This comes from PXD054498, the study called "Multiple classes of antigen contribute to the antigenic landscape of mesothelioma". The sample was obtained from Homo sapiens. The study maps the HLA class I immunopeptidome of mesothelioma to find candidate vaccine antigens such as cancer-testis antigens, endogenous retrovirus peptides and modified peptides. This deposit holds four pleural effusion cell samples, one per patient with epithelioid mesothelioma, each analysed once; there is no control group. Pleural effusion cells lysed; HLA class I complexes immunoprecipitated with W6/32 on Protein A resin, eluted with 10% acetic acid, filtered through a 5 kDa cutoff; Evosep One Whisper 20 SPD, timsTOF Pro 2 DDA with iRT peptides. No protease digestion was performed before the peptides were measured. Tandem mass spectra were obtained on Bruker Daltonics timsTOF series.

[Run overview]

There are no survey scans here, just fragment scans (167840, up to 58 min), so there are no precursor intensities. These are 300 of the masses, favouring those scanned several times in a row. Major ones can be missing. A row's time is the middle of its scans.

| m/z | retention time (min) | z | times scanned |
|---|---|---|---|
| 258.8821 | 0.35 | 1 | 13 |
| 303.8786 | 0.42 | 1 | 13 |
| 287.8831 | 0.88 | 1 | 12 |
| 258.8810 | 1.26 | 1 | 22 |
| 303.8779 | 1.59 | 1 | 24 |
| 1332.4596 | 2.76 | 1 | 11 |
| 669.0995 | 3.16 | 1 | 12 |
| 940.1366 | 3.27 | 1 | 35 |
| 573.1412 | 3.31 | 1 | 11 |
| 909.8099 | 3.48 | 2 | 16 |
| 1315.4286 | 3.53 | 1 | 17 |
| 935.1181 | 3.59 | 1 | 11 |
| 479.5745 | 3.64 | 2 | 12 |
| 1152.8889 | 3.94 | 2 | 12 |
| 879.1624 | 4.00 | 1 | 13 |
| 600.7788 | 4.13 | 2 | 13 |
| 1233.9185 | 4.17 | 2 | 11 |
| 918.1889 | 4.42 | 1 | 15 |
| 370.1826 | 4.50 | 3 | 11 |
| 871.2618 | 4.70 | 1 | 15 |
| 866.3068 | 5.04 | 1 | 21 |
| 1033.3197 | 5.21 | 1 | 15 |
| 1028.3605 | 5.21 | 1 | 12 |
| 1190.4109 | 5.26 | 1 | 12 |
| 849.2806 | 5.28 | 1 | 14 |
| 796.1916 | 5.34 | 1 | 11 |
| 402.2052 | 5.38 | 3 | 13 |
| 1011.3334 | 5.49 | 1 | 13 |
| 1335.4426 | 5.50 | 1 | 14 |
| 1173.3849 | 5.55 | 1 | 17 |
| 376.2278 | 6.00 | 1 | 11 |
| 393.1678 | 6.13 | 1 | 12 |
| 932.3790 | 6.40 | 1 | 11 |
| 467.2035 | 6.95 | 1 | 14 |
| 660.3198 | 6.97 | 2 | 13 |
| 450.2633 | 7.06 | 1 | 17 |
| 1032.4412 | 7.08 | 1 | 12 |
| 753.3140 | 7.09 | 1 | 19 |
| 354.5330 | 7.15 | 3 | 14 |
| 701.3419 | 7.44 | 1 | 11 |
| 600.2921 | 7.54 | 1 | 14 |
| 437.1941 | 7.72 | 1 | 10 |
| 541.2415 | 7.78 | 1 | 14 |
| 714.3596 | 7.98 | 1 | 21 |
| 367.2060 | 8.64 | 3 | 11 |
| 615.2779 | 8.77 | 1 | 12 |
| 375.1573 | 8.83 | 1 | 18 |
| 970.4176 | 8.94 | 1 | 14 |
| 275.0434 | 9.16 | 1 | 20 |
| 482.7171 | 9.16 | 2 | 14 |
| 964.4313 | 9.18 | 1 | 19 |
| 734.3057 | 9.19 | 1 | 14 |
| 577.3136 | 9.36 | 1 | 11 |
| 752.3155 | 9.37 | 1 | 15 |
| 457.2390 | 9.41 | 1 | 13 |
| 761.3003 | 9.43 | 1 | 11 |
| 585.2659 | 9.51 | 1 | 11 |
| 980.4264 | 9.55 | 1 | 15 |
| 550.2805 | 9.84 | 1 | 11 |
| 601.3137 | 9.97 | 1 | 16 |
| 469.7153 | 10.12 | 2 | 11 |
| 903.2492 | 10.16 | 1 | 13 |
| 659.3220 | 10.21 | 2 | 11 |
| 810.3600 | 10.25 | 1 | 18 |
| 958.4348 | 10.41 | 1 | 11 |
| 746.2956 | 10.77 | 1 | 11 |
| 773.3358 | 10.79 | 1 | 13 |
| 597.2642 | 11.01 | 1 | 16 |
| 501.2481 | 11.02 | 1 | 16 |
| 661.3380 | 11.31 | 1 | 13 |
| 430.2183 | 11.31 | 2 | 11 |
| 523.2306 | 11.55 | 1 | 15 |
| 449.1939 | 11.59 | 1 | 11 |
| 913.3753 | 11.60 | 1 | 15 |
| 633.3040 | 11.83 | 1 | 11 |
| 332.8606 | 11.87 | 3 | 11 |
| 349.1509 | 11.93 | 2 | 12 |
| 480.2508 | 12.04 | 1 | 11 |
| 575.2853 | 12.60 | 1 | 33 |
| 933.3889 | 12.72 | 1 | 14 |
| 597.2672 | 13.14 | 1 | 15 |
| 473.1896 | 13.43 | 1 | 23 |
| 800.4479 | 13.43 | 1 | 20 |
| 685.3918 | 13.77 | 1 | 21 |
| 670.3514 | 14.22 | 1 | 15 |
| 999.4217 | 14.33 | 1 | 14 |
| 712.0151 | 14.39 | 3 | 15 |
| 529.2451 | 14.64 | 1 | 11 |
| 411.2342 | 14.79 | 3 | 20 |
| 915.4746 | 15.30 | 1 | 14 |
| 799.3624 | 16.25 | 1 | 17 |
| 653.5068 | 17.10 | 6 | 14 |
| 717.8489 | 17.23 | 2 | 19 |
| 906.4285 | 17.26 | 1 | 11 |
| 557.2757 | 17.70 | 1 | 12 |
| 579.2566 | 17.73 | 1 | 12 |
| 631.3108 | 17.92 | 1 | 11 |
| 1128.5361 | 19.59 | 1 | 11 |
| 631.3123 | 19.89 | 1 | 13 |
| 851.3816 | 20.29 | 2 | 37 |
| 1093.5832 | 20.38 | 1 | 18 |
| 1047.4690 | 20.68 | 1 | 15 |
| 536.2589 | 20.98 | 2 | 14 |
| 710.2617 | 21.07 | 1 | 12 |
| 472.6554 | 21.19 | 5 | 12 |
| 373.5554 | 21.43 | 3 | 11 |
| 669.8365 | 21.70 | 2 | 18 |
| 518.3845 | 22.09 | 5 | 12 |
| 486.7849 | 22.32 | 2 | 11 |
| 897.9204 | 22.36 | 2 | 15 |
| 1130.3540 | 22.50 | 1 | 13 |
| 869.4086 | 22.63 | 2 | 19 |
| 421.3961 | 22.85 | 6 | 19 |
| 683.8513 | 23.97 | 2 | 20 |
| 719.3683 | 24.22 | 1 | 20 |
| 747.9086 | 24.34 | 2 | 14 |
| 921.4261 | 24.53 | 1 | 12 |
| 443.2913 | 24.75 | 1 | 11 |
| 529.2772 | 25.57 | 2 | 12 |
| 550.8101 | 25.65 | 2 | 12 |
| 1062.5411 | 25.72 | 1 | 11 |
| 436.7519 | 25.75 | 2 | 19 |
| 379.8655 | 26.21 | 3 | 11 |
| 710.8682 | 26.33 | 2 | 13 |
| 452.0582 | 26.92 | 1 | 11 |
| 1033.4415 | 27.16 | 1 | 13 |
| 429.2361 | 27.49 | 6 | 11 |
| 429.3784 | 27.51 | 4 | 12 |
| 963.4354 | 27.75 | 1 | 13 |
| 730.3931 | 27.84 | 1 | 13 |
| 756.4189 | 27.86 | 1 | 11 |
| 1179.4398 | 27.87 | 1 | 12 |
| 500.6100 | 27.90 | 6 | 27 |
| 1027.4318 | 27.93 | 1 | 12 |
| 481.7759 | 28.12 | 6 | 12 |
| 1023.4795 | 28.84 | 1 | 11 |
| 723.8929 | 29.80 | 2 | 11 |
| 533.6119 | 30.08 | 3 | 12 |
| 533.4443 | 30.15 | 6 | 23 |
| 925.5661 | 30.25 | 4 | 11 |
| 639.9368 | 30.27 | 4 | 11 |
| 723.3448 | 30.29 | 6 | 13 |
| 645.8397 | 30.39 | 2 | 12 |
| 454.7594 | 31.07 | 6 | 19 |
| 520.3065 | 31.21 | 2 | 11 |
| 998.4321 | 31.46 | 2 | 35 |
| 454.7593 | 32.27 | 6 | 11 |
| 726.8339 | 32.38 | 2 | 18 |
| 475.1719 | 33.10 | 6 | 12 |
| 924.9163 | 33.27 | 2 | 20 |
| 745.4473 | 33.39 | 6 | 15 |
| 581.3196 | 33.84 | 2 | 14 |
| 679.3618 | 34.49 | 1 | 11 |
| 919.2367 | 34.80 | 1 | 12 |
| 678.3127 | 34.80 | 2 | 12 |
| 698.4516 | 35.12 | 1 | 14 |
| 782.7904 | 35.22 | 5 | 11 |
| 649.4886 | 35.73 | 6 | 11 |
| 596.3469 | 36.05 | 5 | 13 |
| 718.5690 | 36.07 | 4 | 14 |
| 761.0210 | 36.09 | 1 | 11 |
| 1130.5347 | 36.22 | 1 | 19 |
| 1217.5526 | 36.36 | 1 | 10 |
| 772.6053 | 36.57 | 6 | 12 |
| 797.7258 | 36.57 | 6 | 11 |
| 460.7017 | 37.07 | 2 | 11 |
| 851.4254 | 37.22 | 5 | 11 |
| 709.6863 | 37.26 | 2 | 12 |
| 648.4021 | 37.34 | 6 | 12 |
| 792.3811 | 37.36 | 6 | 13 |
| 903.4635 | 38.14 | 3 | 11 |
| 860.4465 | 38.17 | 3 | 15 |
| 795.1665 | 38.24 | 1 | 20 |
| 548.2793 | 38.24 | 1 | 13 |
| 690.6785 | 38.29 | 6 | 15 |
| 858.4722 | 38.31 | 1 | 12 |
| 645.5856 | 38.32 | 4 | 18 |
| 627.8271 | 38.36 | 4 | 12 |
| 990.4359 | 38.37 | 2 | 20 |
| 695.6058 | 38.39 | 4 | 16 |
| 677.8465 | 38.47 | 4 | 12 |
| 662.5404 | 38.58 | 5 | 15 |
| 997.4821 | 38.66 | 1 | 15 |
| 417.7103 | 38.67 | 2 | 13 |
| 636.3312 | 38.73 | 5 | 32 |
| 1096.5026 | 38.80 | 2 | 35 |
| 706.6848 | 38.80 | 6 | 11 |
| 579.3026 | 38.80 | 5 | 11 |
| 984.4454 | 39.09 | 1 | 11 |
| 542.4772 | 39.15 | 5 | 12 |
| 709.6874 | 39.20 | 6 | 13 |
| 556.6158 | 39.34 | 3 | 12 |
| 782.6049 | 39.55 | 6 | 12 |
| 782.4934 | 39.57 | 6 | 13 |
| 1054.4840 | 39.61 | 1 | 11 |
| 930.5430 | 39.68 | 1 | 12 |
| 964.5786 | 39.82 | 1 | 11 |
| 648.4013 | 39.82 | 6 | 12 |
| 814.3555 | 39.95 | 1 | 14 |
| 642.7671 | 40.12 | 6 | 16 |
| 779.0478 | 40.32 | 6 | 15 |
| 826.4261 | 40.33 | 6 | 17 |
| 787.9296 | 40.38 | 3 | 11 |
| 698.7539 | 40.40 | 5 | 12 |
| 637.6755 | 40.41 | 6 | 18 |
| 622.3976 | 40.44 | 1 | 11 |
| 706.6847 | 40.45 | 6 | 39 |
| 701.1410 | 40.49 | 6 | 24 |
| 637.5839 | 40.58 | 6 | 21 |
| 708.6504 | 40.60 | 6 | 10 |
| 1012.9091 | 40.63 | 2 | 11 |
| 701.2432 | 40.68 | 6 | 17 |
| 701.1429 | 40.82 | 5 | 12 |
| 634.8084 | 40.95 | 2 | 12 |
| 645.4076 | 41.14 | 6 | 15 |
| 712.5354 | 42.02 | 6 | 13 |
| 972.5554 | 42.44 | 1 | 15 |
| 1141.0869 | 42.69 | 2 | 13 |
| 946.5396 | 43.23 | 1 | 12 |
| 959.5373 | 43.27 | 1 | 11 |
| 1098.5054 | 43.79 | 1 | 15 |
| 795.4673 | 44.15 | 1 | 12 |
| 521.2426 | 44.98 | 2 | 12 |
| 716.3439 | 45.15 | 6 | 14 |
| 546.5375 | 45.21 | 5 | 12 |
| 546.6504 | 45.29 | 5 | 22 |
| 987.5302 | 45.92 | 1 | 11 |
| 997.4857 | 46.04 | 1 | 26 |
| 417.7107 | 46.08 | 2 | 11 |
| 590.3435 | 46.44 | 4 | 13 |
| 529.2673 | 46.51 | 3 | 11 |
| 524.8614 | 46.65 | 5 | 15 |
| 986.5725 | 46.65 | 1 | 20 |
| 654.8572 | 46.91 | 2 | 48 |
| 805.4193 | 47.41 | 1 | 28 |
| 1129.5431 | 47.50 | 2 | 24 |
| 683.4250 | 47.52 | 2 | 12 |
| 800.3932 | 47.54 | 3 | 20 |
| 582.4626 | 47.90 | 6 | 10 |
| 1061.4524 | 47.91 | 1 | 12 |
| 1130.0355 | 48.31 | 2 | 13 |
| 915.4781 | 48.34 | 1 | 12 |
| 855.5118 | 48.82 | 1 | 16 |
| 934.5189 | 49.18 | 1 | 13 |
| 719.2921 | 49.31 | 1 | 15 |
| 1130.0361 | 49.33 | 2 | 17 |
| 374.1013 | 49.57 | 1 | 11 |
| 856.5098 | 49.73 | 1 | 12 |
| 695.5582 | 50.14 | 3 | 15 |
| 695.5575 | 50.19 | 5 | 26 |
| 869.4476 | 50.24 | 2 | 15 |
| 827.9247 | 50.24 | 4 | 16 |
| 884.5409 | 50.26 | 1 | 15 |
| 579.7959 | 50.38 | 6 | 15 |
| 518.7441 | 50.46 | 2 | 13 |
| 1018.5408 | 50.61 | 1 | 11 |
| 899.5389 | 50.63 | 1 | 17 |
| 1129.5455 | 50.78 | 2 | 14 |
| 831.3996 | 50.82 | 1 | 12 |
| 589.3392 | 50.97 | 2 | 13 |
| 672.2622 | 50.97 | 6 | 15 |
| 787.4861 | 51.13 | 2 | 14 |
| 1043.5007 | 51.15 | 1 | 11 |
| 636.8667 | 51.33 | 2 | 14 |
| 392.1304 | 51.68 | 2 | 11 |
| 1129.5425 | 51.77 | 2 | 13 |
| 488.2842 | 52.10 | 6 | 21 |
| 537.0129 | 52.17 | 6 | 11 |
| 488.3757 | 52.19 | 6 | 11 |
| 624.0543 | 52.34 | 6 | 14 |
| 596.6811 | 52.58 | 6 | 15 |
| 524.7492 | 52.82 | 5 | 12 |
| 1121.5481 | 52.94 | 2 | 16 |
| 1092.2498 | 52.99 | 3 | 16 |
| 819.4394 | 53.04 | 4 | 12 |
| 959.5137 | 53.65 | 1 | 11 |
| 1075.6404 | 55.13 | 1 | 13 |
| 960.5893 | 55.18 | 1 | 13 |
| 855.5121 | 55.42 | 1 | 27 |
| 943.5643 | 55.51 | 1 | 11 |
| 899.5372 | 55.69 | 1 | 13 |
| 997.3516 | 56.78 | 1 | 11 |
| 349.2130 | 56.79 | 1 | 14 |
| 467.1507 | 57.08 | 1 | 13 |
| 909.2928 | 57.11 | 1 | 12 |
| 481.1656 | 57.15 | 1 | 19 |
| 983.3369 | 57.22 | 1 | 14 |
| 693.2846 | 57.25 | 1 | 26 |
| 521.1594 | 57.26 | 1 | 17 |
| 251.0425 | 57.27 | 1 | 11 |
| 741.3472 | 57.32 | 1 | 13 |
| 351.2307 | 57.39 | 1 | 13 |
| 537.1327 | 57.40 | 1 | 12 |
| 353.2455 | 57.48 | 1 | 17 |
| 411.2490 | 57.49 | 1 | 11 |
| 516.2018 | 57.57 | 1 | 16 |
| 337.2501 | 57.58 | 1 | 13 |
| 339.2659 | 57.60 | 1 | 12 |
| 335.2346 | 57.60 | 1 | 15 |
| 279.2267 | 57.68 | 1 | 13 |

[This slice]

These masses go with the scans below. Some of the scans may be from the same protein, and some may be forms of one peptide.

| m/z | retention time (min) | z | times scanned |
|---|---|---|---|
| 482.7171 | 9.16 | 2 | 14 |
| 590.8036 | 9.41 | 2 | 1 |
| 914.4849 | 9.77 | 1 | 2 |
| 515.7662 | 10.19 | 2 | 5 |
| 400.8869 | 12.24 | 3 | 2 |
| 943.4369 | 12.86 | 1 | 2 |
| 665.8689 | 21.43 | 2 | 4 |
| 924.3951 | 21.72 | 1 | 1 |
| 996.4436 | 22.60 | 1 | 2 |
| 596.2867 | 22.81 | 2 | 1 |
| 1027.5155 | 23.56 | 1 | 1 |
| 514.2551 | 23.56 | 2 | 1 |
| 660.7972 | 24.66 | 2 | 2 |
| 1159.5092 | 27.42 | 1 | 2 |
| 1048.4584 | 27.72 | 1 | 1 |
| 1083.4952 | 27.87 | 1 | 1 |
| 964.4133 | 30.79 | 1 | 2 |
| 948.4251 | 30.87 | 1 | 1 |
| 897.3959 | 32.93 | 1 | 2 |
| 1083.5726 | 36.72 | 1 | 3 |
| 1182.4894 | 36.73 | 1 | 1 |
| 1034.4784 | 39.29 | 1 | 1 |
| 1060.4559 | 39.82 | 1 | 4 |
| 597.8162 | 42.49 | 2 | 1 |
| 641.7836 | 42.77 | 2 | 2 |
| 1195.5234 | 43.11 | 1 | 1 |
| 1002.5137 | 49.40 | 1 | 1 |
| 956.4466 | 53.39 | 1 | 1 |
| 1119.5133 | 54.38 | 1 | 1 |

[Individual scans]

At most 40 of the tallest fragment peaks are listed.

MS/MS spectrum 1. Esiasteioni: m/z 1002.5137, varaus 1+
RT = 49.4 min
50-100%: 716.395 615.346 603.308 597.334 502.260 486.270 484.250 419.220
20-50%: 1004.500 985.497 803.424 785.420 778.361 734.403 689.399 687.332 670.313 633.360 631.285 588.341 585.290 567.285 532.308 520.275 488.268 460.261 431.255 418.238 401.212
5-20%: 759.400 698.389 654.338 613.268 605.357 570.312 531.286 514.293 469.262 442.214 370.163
Identified fragments:
y3 370.163
y6 687.332
b5 520.275
b6 633.360
b7 734.403
b5-H2O 502.260
b6-H2O 615.346
b7-H2O 716.395
b8-H2O 803.424
a6 605.357
precursor-NH3 985.497
Sequences that fit: {"TTIFGLTSY": 0.99}
Source protein: GTP-binding protein 2 (GTPBP2, Q9BX10)

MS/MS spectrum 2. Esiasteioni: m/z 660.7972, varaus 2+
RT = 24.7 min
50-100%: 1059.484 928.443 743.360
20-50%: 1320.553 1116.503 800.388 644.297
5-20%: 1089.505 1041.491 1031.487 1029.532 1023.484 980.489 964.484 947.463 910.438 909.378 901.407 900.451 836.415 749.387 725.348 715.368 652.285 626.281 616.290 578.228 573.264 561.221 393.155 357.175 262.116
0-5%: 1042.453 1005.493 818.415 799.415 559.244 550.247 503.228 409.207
Identified fragments:
y2 262.116
y3 393.155
y5 578.228
b5 573.264
b6 644.297
b7 743.360
b8 800.388
b9 928.443
b10 1059.484
b11 1116.503
y5-NH3 561.221
b6-H2O 626.281
b7-H2O 725.348
b9-H2O 910.438
b10-H2O 1041.491
b10-NH3 1042.453
b11-NH3++ 550.247
a7 715.368
a9 900.451
a10 1031.487
precursor-NH3++ 652.285
Sequences that fit: {"EARESAVGQMGW": 0.99}
Source protein: 182 kDa tankyrase-1-binding protein (TNKS1BP1, Q9C0C2)

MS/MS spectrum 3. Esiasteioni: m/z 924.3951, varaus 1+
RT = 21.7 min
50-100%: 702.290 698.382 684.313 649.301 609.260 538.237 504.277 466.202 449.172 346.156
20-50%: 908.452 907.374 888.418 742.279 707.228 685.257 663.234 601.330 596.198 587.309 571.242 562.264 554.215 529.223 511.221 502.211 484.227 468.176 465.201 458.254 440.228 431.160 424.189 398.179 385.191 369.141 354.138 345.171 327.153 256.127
Identified fragments:
y3 354.138
y4 468.176
b6 571.242
b7 702.290
b4-NH3 369.141
b6-NH3 554.215
b7-NH3 685.257
b8-NH3 742.279
precursor-NH3 907.374
Sequences that fit: {"GEAQANMGF": 0.90}
Source protein: GTP-binding protein 2 (GTPBP2, Q9BX10)

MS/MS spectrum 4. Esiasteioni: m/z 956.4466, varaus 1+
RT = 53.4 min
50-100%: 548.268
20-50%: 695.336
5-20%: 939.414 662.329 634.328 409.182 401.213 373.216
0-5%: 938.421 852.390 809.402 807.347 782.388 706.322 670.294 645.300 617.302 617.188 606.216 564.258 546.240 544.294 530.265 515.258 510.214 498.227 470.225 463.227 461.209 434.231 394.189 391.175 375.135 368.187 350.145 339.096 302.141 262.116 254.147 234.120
Identified fragments:
y3 394.189
y5 548.268
y6 695.336
b2 262.116
b3 409.182
b6 662.329
b7 809.402
y5-H2O 530.265
b5-NH3 546.240
b6-NH3 645.300
a2 234.120
a6 634.328
precursor-H2O 938.421
precursor-NH3 939.414
internal PGV 254.147
internal FPGV 401.213
Sequences that fit: {"NFFPGVFE": 0.99}
Source protein: Protein phosphatase Slingshot homolog 2 (SSH2, Q76I76)

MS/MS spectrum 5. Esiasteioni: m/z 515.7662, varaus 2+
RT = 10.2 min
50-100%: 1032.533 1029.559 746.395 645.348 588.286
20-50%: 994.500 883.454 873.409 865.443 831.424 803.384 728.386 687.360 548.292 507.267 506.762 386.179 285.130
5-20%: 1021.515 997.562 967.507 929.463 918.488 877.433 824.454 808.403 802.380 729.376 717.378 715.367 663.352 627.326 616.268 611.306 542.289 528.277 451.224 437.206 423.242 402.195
Identified fragments:
y5 548.292
y6 645.348
y7 746.395
y8 883.454
b2 285.130
b3 386.179
y4-H2O 402.195
y6-H2O 627.326
y7-H2O 728.386
y7-NH3 729.376
y8-H2O 865.443
b7-H2O 808.403
precursor-H2O++ 506.762
internal PKNTS 528.277
precursor-H2O++ 13C 507.267
Sequences that fit: {"FHTPKNTSV": 0.99}
Source protein: ATP-dependent zinc metalloprotease YME1L1 (YME1L1, Q96TA2)
Further peaks fit a co-eluting peptide: GTADVHFER, charge 2, m/z 516.25; its peaks: y3 451.224, y4 588.286, y6 802.380, y7 873.409

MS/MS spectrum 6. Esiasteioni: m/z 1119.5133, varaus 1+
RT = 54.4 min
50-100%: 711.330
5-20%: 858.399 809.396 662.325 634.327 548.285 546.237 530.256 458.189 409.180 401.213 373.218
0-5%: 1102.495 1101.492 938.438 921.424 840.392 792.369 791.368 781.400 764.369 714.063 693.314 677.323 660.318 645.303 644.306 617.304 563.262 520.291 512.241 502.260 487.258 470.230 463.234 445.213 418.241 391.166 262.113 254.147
Against scan 4, the neutral mass is about 163.07 Da heavier. Recurring here: scan 4's b2, b3, b6 and b7. Moved by the same mass: scan 4's y5 to 711.330 (y6 here), y6 to 858.399 (y7 here).
Identified fragments:
y3 458.189
y6 711.330
y7 858.399
b2 262.113
b3 409.180
b5 563.262
b6 662.325
b7 809.396
b8 938.438
y6-H2O 693.314
y7-H2O 840.392
b5-NH3 546.237
b6-H2O 644.306
b6-NH3 645.303
b7-H2O 791.368
b7-NH3 792.369
b8-NH3 921.424
a6 634.327
a7 781.400
precursor-H2O 1101.492
precursor-NH3 1102.495
internal PGV 254.147
internal FPGV 401.213
internal PGVFE 530.256
Sequences that fit: {"NFFPGVFEY": 0.99}
Source protein: Protein phosphatase Slingshot homolog 2 (SSH2, Q76I76)

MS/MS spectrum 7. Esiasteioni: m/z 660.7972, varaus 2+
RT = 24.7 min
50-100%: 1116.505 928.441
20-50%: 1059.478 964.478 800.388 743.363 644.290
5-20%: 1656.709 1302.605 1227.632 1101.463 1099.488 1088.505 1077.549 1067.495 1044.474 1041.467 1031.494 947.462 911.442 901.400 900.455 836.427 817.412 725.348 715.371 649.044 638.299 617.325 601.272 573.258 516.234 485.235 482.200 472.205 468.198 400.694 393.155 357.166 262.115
Same precursor as scan 2 and at about the same time. The peaks in common include scan 2's b6, b7, b8, b9, b10, b11, y2 and y3.
Identified fragments:
y2 262.115
y3 393.155
b5 573.258
b6 644.290
b7 743.363
b8 800.388
b8++ 400.694
b9 928.441
b10 1059.478
b11 1116.505
b7-H2O 725.348
b10-H2O 1041.467
b11-NH3 1099.488
a7 715.371
a9 900.455
a10 1031.494
a11 1088.505
Sequences that fit: {"EARESAVGQMGW": 0.99}
Source protein: 182 kDa tankyrase-1-binding protein (TNKS1BP1, Q9C0C2)

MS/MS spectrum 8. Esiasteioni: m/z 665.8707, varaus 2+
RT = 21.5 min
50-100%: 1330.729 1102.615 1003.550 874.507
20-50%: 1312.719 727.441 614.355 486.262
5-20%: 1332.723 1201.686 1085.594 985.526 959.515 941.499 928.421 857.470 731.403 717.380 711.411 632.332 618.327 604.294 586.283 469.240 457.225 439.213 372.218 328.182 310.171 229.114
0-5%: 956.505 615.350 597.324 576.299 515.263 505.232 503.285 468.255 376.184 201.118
Identified fragments:
y3 372.218
y4 486.262
y5 614.355
y6 727.441
y7 874.507
y8 1003.550
y9 1102.615
y10 1201.686
b2 229.114
b3 328.182
b4 457.225
b5 604.294
b6 717.380
b8 959.515
y4-H2O 468.255
y4-NH3 469.240
y5-NH3 597.324
y7-NH3 857.470
y8-H2O 985.526
y9-NH3 1085.594
b3-H2O 310.171
b4-H2O 439.213
b5-H2O 586.283
b8-H2O 941.499
a2 201.118
a5 576.299
precursor 1330.729
internal VEF 376.184
y5 13C 615.350
Sequences that fit: {"EVVEFLKNPQK": 0.99}
Source protein: ATP-dependent zinc metalloprotease YME1L1 (YME1L1, Q96TA2)

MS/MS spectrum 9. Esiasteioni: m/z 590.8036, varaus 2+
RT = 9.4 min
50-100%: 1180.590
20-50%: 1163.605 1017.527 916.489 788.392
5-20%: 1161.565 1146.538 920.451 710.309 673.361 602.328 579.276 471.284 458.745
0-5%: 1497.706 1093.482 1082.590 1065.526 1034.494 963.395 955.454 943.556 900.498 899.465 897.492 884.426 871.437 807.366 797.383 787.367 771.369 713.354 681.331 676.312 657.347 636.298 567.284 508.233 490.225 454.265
Identified fragments:
y4 471.284
y5 602.328
y6 673.361
y7 788.392
y8 916.489
y8++ 458.745
y9 1017.527
b4 508.233
b5 579.276
b6 710.309
b7 807.366
b8 920.451
b9 1034.494
y4-NH3 454.265
y7-NH3 771.369
y8-NH3 899.465
b4-H2O 490.225
precursor 1180.590
Sequences that fit: {"YTKDAMPINK": 0.99}
Source protein: ATP-dependent zinc metalloprotease YME1L1 (YME1L1, Q96TA2)

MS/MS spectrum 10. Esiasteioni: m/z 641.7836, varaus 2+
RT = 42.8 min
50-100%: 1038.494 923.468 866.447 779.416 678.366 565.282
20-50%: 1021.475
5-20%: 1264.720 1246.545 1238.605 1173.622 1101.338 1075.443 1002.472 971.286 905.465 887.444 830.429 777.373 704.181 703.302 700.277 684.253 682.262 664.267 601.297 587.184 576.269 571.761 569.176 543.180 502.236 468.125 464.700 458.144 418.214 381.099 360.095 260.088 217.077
Identified fragments:
y3 418.214
y4 565.282
y5 678.366
y6 779.416
y7 866.447
y8 923.468
y9 1038.494
b3 360.095
y8-H2O 905.465
b6-H2O 587.184
b7-H2O 700.277
a2 217.077
internal DGS 260.088
Sequences that fit: {"DEDGSTLFRGW": 0.99}
Source protein: 182 kDa tankyrase-1-binding protein (TNKS1BP1, Q9C0C2)

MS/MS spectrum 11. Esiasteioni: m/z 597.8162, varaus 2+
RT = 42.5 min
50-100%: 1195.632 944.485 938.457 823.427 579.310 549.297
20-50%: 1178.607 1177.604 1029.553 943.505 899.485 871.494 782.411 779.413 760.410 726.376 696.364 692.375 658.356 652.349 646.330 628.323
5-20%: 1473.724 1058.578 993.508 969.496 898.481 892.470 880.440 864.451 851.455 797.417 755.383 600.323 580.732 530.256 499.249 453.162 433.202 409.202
Identified fragments:
y5 549.297
y6 696.364
y7 797.417
y8 944.485
b4 499.249
b5 646.330
b7 871.494
b9 1029.553
y7-H2O 779.413
b5-H2O 628.323
Sequences that fit: {"HIFTFPKASF": 0.99}
Source protein: E3 ubiquitin-protein ligase TRIM38 (TRIM38, O00635)
Further peaks fit a co-eluting peptide: EEDPFGLDKF, charge 2, m/z 598.78; its peaks: y3 409.202, y5 579.310, y6 726.376, y7 823.427, y8 938.457

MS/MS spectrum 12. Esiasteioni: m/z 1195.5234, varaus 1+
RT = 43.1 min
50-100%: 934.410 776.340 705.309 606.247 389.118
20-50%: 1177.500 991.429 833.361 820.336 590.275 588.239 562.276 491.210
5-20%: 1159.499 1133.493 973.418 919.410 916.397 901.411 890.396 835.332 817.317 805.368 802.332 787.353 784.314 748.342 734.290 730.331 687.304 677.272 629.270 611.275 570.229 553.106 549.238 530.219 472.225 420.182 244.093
Identified fragments:
y4 420.182
y6 606.247
y7 705.309
y8 820.336
y9 919.410
b4 491.210
b5 590.275
b7 776.340
b8 833.361
b9 934.410
b10 991.429
y6-H2O 588.239
y7-H2O 687.304
y8-H2O 802.332
b9-H2O 916.397
b10-H2O 973.418
a5 562.276
a7 748.342
a8 805.368
precursor-H2O 1177.500
internal GEG 244.093
Sequences that fit: {"FEVDVGEGTGW": 0.99}
Source protein: E3 ubiquitin-protein ligase TRIM38 (TRIM38, O00635)

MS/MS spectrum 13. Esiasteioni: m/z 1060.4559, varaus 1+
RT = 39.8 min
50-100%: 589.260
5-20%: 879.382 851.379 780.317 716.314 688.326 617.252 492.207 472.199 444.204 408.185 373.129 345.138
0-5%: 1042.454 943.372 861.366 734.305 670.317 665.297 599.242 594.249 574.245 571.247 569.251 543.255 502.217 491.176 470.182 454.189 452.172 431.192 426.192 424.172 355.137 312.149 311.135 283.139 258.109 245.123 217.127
Identified fragments:
y2 345.138
y3 492.207
y4 589.260
y5 688.326
b3 258.109
b4 373.129
b5 472.199
b6 569.251
b7 716.314
b8 879.382
y4-H2O 571.247
b5-H2O 454.189
b8-H2O 861.366
a5 444.204
a8 851.379
precursor-H2O 1042.454
internal PF-CO 217.127
internal PF 245.123
internal FY-CO 283.139
internal FY 311.135
internal DVP 312.149
internal PFY 408.185
Sequences that fit: {"GEADVPFYY": 0.99}
Source protein: ATP-dependent zinc metalloprotease YME1L1 (YME1L1, Q96TA2)

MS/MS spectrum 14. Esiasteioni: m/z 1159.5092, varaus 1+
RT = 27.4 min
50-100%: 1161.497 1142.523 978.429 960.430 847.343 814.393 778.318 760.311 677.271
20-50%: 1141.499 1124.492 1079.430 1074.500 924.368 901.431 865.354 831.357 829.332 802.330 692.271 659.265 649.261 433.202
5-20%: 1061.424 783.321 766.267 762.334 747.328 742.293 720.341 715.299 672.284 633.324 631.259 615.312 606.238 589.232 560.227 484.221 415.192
Identified fragments:
y7 814.393
y8 901.431
b5 606.238
b6 677.271
b7 778.318
b8 865.354
b9 978.429
b6-H2O 659.265
b7-H2O 760.311
b8-H2O 847.343
b9-H2O 960.430
precursor-H2O 1141.499
internal PYAT 433.202
internal PYATSL 633.324
Sequences that fit: {"EESPYATSLY": 0.99}
Source protein: LysM and putative peptidoglycan-binding domain-containing protein 2 (LYSMD2, Q8IV50)

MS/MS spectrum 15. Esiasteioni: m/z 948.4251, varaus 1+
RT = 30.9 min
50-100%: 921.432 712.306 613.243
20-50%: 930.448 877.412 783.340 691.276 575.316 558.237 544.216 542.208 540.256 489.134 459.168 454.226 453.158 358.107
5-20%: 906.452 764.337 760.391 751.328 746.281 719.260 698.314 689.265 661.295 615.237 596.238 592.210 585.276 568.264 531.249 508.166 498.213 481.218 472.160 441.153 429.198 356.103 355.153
Identified fragments:
y6 575.316
b5 542.208
b6 613.243
b7 712.306
b8 783.340
b4-H2O 453.158
internal DPAA 355.153
Sequences that fit: {"EEDPAAVAF": 0.99}
Source protein: Interleukin-10 receptor subunit alpha (IL10RA, Q13651)

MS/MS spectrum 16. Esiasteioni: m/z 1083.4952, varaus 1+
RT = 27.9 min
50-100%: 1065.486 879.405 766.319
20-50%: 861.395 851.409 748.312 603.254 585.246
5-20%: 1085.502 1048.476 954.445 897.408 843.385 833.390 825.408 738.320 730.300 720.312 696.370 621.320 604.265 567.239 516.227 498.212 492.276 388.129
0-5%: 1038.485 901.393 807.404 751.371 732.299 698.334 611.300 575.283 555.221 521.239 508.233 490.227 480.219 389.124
Identified fragments:
y5 696.370
y6 825.408
y7 954.445
b3 388.129
b4 516.227
b5 603.254
b6 766.319
b7 879.405
y6-H2O 807.404
b4-H2O 498.212
b5-H2O 585.246
b6-H2O 748.312
b7-H2O 861.395
a6 738.320
a7 851.409
precursor-H2O 1065.486
internal KSYL 492.276
internal EKSY 508.233
b5 13C 604.265
Sequences that fit: {"EEEKSYLW": 0.99}
Source protein: E3 ubiquitin-protein ligase TRIM38 (TRIM38, O00635)

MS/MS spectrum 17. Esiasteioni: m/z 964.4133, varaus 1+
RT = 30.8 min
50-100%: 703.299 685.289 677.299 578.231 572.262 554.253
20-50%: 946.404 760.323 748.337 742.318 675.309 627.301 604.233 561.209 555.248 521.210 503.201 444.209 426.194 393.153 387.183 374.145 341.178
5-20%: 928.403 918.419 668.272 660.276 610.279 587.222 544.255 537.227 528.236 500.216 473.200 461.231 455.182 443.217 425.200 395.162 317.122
Relative to scan 2, this peptide measures about 356.17 Da lighter. The peaks in common include scan 2's y3 and y5. Shifted by that mass: scan 2's b7 to 387.183 (b4 here), b8 to 444.209 (b5 here), b9 to 572.262 (b6 here), b10 to 703.299 (b7 here), b11 to 760.323 (b8 here).
Identified fragments:
y3 393.153
y4 521.210
y5 578.231
y6 677.299
y7 748.337
b4 387.183
b5 444.209
b6 572.262
b7 703.299
b8 760.323
y4-H2O 503.201
y5-NH3 561.209
y6-NH3 660.276
b5-H2O 426.194
b6-H2O 554.253
b7-H2O 685.289
b8-H2O 742.318
a7 675.309
precursor-H2O 946.404
internal GQM 317.122
internal GQMG 374.145
b6-H2O 13C 555.248
Sequences that fit: {"ESAVGQMGW": 0.99}
Source protein: 182 kDa tankyrase-1-binding protein (TNKS1BP1, Q9C0C2)

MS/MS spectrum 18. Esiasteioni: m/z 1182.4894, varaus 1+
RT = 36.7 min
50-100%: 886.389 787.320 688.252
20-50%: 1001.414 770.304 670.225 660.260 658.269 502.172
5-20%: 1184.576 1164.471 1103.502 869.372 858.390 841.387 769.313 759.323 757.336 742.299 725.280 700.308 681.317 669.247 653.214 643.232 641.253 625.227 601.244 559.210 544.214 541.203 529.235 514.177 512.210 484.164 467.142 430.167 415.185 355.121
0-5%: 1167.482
Identified fragments:
y5 681.317
b4 502.172
b5 688.252
b6 787.320
b7 886.389
b8 1001.414
b4-H2O 484.164
b6-H2O 769.313
a5 660.260
a6 759.323
a7 858.390
precursor-H2O 1164.471
internal NEW 430.167
internal NEWV 529.235
internal ENEW 559.210
Sequences that fit: {"EENEWVVDY": 0.99}
Source protein: 28S rRNA (cytosine(4447)-C(5))-methyltransferase (NOP2, P46087)

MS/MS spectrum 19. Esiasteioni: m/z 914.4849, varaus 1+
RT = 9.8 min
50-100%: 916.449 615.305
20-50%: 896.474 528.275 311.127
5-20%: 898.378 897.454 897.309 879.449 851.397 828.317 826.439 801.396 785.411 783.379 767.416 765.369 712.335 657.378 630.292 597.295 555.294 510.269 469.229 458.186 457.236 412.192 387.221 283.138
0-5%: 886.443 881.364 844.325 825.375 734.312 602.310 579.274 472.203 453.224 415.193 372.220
Identified fragments:
y4 387.221
y7 657.378
b4 457.236
b5 528.275
b6 615.305
b7 712.335
b8 783.379
y8-H2O 767.416
b5-H2O 510.269
b6-H2O 597.295
b8-H2O 765.369
precursor-H2O 896.474
precursor-NH3 897.454
Sequences that fit: {"EQAKASPAL": 0.99}
Source protein: Signal transducing adapter molecule 1 (STAM, Q92783)

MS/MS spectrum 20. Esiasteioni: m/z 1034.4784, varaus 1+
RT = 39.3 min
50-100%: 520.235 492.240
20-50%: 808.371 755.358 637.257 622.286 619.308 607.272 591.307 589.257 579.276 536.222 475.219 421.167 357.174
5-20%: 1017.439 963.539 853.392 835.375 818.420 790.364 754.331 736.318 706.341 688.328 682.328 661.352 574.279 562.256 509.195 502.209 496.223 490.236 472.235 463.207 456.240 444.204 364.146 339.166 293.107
Identified fragments:
b2 293.107
b3 364.146
b4 421.167
b5 520.235
b6 619.308
b7 706.341
b8 853.392
b5-H2O 502.209
b7-H2O 688.328
b8-H2O 835.375
a5 492.240
a6 591.307
precursor-NH3 1017.439
internal EAGV 357.174
Sequences that fit: {"YEAGVVSFY": 0.99}
Source protein: E3 ubiquitin-protein ligase TRIM38 (TRIM38, O00635)

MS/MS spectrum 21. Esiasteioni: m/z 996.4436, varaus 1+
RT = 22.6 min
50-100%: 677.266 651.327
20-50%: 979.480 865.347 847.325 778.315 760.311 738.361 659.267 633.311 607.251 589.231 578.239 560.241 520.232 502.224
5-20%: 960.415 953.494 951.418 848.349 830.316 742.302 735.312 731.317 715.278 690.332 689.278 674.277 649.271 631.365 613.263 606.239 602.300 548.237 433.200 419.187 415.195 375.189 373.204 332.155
Relative to scan 14, this peptide measures about 163.07 Da lighter. The peaks in common include scan 14's b5, b6, b7 and b8. Shifted by that mass: scan 14's y7 to 651.327 (y6 here), y8 to 738.361 (y7 here).
Identified fragments:
y6 651.327
y7 738.361
b5 606.239
b6 677.266
b7 778.315
b8 865.347
y4-H2O 373.204
y6-H2O 633.311
b6-H2O 659.267
b7-H2O 760.311
b8-H2O 847.325
a5 578.239
a6 649.271
internal PYA 332.155
internal SPYA 419.187
internal PYAT 433.200
internal PYATS 520.232
Sequences that fit: {"EESPYATSL": 0.99}
Source protein: LysM and putative peptidoglycan-binding domain-containing protein 2 (LYSMD2, Q8IV50)

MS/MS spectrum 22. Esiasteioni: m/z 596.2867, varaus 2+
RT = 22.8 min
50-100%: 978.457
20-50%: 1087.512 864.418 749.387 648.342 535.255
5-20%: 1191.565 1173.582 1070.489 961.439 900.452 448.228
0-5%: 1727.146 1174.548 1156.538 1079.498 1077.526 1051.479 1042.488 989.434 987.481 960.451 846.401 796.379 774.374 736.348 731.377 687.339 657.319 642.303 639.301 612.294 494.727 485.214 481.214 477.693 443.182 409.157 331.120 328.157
Identified fragments:
y3 448.228
y4 535.255
y5 648.342
y6 749.387
y7 864.418
y8 978.457
y9 1077.526
b3 328.157
b4 443.182
b6 657.319
b8 900.452
b9 987.481
y6-H2O 731.377
y7-H2O 846.401
y8-H2O 960.451
y8-NH3 961.439
y8-NH3++ 481.214
b6-H2O 639.301
precursor 1191.565
internal NDT 331.120
Sequences that fit: {"NVNDTLSRSW": 0.99}
Source protein: E3 ubiquitin-protein ligase TRIM38 (TRIM38, O00635)

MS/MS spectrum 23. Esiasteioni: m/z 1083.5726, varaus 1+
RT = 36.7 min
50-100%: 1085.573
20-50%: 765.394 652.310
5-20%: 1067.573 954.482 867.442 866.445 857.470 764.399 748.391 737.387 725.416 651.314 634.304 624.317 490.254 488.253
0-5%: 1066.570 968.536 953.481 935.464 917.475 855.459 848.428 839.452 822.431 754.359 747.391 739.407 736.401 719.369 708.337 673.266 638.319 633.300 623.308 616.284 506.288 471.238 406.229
Identified fragments:
y7 855.459
b4 488.253
b5 651.314
b6 764.399
b4-NH3 471.238
b5-H2O 633.300
b5-NH3 634.304
b6-NH3 747.391
b7-NH3 848.428
b8-NH3 935.464
a6 736.401
precursor-NH3 1066.570
Sequences that fit: {"EVMKYITSL": 0.99}
Source protein: C-1-tetrahydrofolate synthase, cytoplasmic (MTHFD1, P11586)

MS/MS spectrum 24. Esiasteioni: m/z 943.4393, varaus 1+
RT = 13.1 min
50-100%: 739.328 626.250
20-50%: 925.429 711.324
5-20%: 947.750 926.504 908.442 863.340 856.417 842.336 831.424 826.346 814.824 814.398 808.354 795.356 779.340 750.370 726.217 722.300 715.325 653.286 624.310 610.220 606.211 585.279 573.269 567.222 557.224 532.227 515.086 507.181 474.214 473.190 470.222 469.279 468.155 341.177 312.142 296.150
Identified fragments:
y8 856.417
b3 312.142
b6 626.250
b7 739.328
b8 826.346
b7-NH3 722.300
b8-H2O 808.354
precursor-H2O 925.429
Sequences that fit: {"SHSENAISV": 0.90}
Source protein: Protein phosphatase Slingshot homolog 2 (SSH2, Q76I76)

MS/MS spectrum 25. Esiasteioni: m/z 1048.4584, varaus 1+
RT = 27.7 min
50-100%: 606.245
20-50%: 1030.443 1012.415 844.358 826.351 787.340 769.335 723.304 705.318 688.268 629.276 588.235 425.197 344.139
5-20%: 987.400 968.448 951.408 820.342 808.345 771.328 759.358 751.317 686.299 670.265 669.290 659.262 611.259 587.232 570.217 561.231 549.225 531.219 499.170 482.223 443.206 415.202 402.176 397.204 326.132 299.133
Against scan 12, this peptide measures about 147.07 Da lighter. Recurring here: that scan's y6, y7 and y8. Shifted by that mass: scan 12's b4 to 344.139 (b3 here), b5 to 443.206 (b4 here), b7 to 629.276 (b6 here), b8 to 686.299 (b7 here), b9 to 787.340 (b8 here).
Identified fragments:
y5 549.225
y6 606.245
y7 705.318
y8 820.342
b3 344.139
b4 443.206
b6 629.276
b7 686.299
b8 787.340
b9 844.358
y4-H2O 402.176
y5-H2O 531.219
y6-H2O 588.235
b5-H2O 482.223
b6-H2O 611.259
b8-H2O 769.335
b9-H2O 826.351
precursor-H2O 1030.443
Sequences that fit: {"EVDVGEGTGW": 0.99}
Source protein: E3 ubiquitin-protein ligase TRIM38 (TRIM38, O00635)

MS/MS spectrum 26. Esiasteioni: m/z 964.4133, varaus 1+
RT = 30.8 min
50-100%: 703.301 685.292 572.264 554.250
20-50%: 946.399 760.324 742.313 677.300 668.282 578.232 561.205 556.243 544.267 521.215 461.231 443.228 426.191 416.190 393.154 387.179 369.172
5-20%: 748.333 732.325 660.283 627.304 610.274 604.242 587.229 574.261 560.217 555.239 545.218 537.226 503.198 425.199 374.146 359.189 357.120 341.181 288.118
Same precursor as scan 17 and at about the same time. Recurring here: scan 17's b6, b7, b8, y3, y4, y5, y6 and y7.
Identified fragments:
y3 393.154
y4 521.215
y5 578.232
y6 677.300
y7 748.333
b3 288.118
b4 387.179
b6 572.264
b7 703.301
b8 760.324
y4-H2O 503.198
y5-NH3 561.205
y6-NH3 660.283
b4-H2O 369.172
b5-H2O 426.191
b6-H2O 554.250
b6-NH3 555.239
b7-H2O 685.292
b8-H2O 742.313
a4 359.189
a6 544.267
a8 732.325
precursor-H2O 946.399
internal GQMG 374.146
internal VGQM 416.190
Sequences that fit: {"ESAVGQMGW": 0.99}
Source protein: 182 kDa tankyrase-1-binding protein (TNKS1BP1, Q9C0C2)

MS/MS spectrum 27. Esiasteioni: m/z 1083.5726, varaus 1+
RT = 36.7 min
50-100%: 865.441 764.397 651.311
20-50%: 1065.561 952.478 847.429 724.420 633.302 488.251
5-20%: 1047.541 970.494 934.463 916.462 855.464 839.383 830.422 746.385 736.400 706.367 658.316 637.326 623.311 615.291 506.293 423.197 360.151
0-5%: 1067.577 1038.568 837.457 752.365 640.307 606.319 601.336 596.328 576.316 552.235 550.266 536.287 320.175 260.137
The same precursor as scan 23 and at about the same time. Shared peaks include scan 23's b4, b5, b6 and y7.
Identified fragments:
y3 320.175
y5 596.328
y6 724.420
y7 855.464
b3 360.151
b4 488.251
b5 651.311
b6 764.397
b7 865.441
b8 952.478
y7-H2O 837.457
b5-H2O 633.302
b6-H2O 746.385
b7-H2O 847.429
b8-H2O 934.463
a5 623.311
a6 736.400
precursor-H2O 1065.561
internal MK 260.137
internal MKY 423.197
internal KYIT 506.293
internal MKYI 536.287
Sequences that fit: {"EVMKYITSL": 0.99}
Source protein: C-1-tetrahydrofolate synthase, cytoplasmic (MTHFD1, P11586)

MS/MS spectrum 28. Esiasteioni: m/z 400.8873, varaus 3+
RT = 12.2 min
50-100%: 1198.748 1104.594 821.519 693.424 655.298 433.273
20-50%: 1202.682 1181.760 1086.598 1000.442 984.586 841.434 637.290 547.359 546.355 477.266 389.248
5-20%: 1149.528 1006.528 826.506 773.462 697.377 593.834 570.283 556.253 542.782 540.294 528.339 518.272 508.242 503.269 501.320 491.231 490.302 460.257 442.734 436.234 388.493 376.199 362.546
Identified fragments:
y4 433.273
y5 546.355
y6 693.424
y7 821.519
y8 984.586
y9+++ 362.546
b4 508.242
b5 655.298
y5-H2O 528.339
b5-H2O 637.290
internal KFI 389.248
Sequences that fit: {"DTYKFISKAK": 0.90}
Source protein: Protein phosphatase Slingshot homolog 2 (SSH2, Q76I76)

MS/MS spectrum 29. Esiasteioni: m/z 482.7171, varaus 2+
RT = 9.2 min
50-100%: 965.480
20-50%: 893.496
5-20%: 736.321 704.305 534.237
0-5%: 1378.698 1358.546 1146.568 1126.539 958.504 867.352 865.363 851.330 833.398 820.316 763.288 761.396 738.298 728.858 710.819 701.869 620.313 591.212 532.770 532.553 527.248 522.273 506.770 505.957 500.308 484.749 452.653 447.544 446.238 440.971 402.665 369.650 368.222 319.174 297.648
Identified fragments: no assignments
Sequences that fit: no peptide assigned

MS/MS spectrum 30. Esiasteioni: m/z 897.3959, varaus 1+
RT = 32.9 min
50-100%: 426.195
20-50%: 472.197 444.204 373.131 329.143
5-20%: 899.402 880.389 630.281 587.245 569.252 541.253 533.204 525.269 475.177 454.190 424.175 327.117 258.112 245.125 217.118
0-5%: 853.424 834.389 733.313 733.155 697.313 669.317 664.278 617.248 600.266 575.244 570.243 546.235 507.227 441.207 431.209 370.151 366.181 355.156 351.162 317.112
Against scan 13, this peptide measures about 163.06 Da lighter. Recurring here: scan 13's b3, b4, b5 and b6. Moved by the same mass: scan 13's y3 to 329.143 (y2 here), y4 to 426.195 (y3 here), y5 to 525.269 (y4 here).
Identified fragments:
y2 329.143
y3 426.195
y4 525.269
b3 258.112
b4 373.131
b5 472.197
b6 569.252
b5-H2O 454.190
a5 444.204
a6 541.253
precursor-NH3 880.389
internal PF 245.125
Sequences that fit: {"GEADVPFY": 0.90}
Source protein: ATP-dependent zinc metalloprotease YME1L1 (YME1L1, Q96TA2)

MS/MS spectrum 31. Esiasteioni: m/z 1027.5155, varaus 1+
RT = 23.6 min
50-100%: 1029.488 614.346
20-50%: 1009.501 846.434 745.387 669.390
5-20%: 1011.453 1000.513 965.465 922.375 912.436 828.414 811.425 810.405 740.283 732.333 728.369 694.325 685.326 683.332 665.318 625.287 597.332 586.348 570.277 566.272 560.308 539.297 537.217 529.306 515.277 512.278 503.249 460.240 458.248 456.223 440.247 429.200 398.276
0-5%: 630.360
Identified fragments:
y6 683.332
y7 811.425
b4 458.248
b5 515.277
b6 614.346
b7 745.387
b8 846.434
y6-H2O 665.318
b4-H2O 440.247
b6-NH3 597.332
b7-NH3 728.369
b8-H2O 828.414
a6 586.348
precursor-H2O 1009.501
internal KLGV 398.276
Sequences that fit: {"SEKLGVMTY": 0.99}
Source protein: ATP-dependent zinc metalloprotease YME1L1 (YME1L1, Q96TA2)

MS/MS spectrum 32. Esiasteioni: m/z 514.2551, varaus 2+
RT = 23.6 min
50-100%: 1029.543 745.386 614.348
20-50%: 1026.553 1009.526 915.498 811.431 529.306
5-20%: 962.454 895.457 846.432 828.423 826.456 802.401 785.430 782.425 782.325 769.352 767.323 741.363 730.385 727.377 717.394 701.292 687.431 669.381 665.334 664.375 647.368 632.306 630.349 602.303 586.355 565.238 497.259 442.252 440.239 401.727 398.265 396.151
The same neutral mass as scan 31, in a different charge state and at about the same time. The peaks in common include that scan's b6, b7, b8 and y7.
Identified fragments:
y7 811.431
b6 614.348
b7 745.386
b8 846.432
y3-H2O 396.151
y6-H2O 665.334
b4-H2O 440.239
b5-H2O 497.259
b7-H2O 727.377
b8-H2O 828.423
a6 586.355
a7 717.394
Sequences that fit: {"SEKLGVMTY": 0.99}
Source protein: ATP-dependent zinc metalloprotease YME1L1 (YME1L1, Q96TA2)

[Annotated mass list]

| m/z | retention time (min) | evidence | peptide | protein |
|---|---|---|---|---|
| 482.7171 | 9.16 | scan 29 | not assigned | - |
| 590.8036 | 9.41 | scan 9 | YTKDAMPINK | YME1L1 |
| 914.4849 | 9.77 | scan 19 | EQAKASPAL | STAM |
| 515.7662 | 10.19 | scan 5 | FHTPKNTSV | YME1L1 |
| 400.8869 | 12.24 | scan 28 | DTYKFISKAK | SSH2 |
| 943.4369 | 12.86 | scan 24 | SHSENAISV | SSH2 |
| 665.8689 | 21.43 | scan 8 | EVVEFLKNPQK | YME1L1 |
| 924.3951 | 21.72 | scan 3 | GEAQANMGF | GTPBP2 |
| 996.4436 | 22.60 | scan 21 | EESPYATSL | LYSMD2 |
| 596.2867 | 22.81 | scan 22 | NVNDTLSRSW | TRIM38 |
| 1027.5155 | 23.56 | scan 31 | SEKLGVMTY | YME1L1 |
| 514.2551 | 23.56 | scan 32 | SEKLGVMTY | YME1L1 |
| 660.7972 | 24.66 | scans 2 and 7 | EARESAVGQMGW | TNKS1BP1 |
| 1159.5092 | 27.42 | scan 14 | EESPYATSLY | LYSMD2 |
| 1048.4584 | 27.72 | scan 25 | EVDVGEGTGW | TRIM38 |
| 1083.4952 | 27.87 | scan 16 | EEEKSYLW | TRIM38 |
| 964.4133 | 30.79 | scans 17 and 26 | ESAVGQMGW | TNKS1BP1 |
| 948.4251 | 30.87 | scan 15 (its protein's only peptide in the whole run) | EEDPAAVAF | IL10RA (rests on one peptide) |
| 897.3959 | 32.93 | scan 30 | GEADVPFY | YME1L1 |
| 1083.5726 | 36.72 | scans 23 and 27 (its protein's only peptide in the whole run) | EVMKYITSL | MTHFD1 (rests on one peptide) |
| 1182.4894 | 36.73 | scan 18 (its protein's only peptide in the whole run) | EENEWVVDY | NOP2 (rests on one peptide) |
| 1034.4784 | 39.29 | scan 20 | YEAGVVSFY | TRIM38 |
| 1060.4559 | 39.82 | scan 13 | GEADVPFYY | YME1L1 |
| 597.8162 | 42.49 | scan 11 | HIFTFPKASF | TRIM38 |
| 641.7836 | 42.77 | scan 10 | DEDGSTLFRGW | TNKS1BP1 |
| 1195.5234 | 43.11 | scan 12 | FEVDVGEGTGW | TRIM38 |
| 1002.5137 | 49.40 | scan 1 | TTIFGLTSY | GTPBP2 |
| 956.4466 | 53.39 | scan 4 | NFFPGVFE | SSH2 |
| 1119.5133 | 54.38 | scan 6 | NFFPGVFEY | SSH2 |

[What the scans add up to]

- Scans 1 and 3: 2 peptides of GTP-binding protein 2 (GTPBP2, Q9BX10). These scans cover residues 270-278 and 594-602 of its 602 residues.
- Scans 2, 7, 10, 17 and 26: 3 peptides of 182 kDa tankyrase-1-binding protein (TNKS1BP1, Q9C0C2). These scans cover residues 210-220 and 1183-1194 of its 1729 residues.
- Scans 4, 6, 24 and 28: 4 peptides of Protein phosphatase Slingshot homolog 2 (SSH2, Q76I76). These scans cover residues 346-354, 373-382 and 741-749 of its 1423 residues.
- Scans 5, 8, 9, 13, 30, 31 and 32: 6 peptides of ATP-dependent zinc metalloprotease YME1L1 (YME1L1, Q96TA2). These scans cover residues 23-31, 353-363, 394-402, 609-618 and 695-703 of its 773 residues.
- Scans 11, 12, 16, 20, 22 and 25: 6 peptides of E3 ubiquitin-protein ligase TRIM38 (TRIM38, O00635). These scans cover residues 192-199, 247-256, 349-359, 418-426 and 433-442 of its 465 residues.
- Scans 14 and 21: 2 peptides of LysM and putative peptidoglycan-binding domain-containing protein 2 (LYSMD2, Q8IV50). These scans cover residues 204-213 of its 215 residues.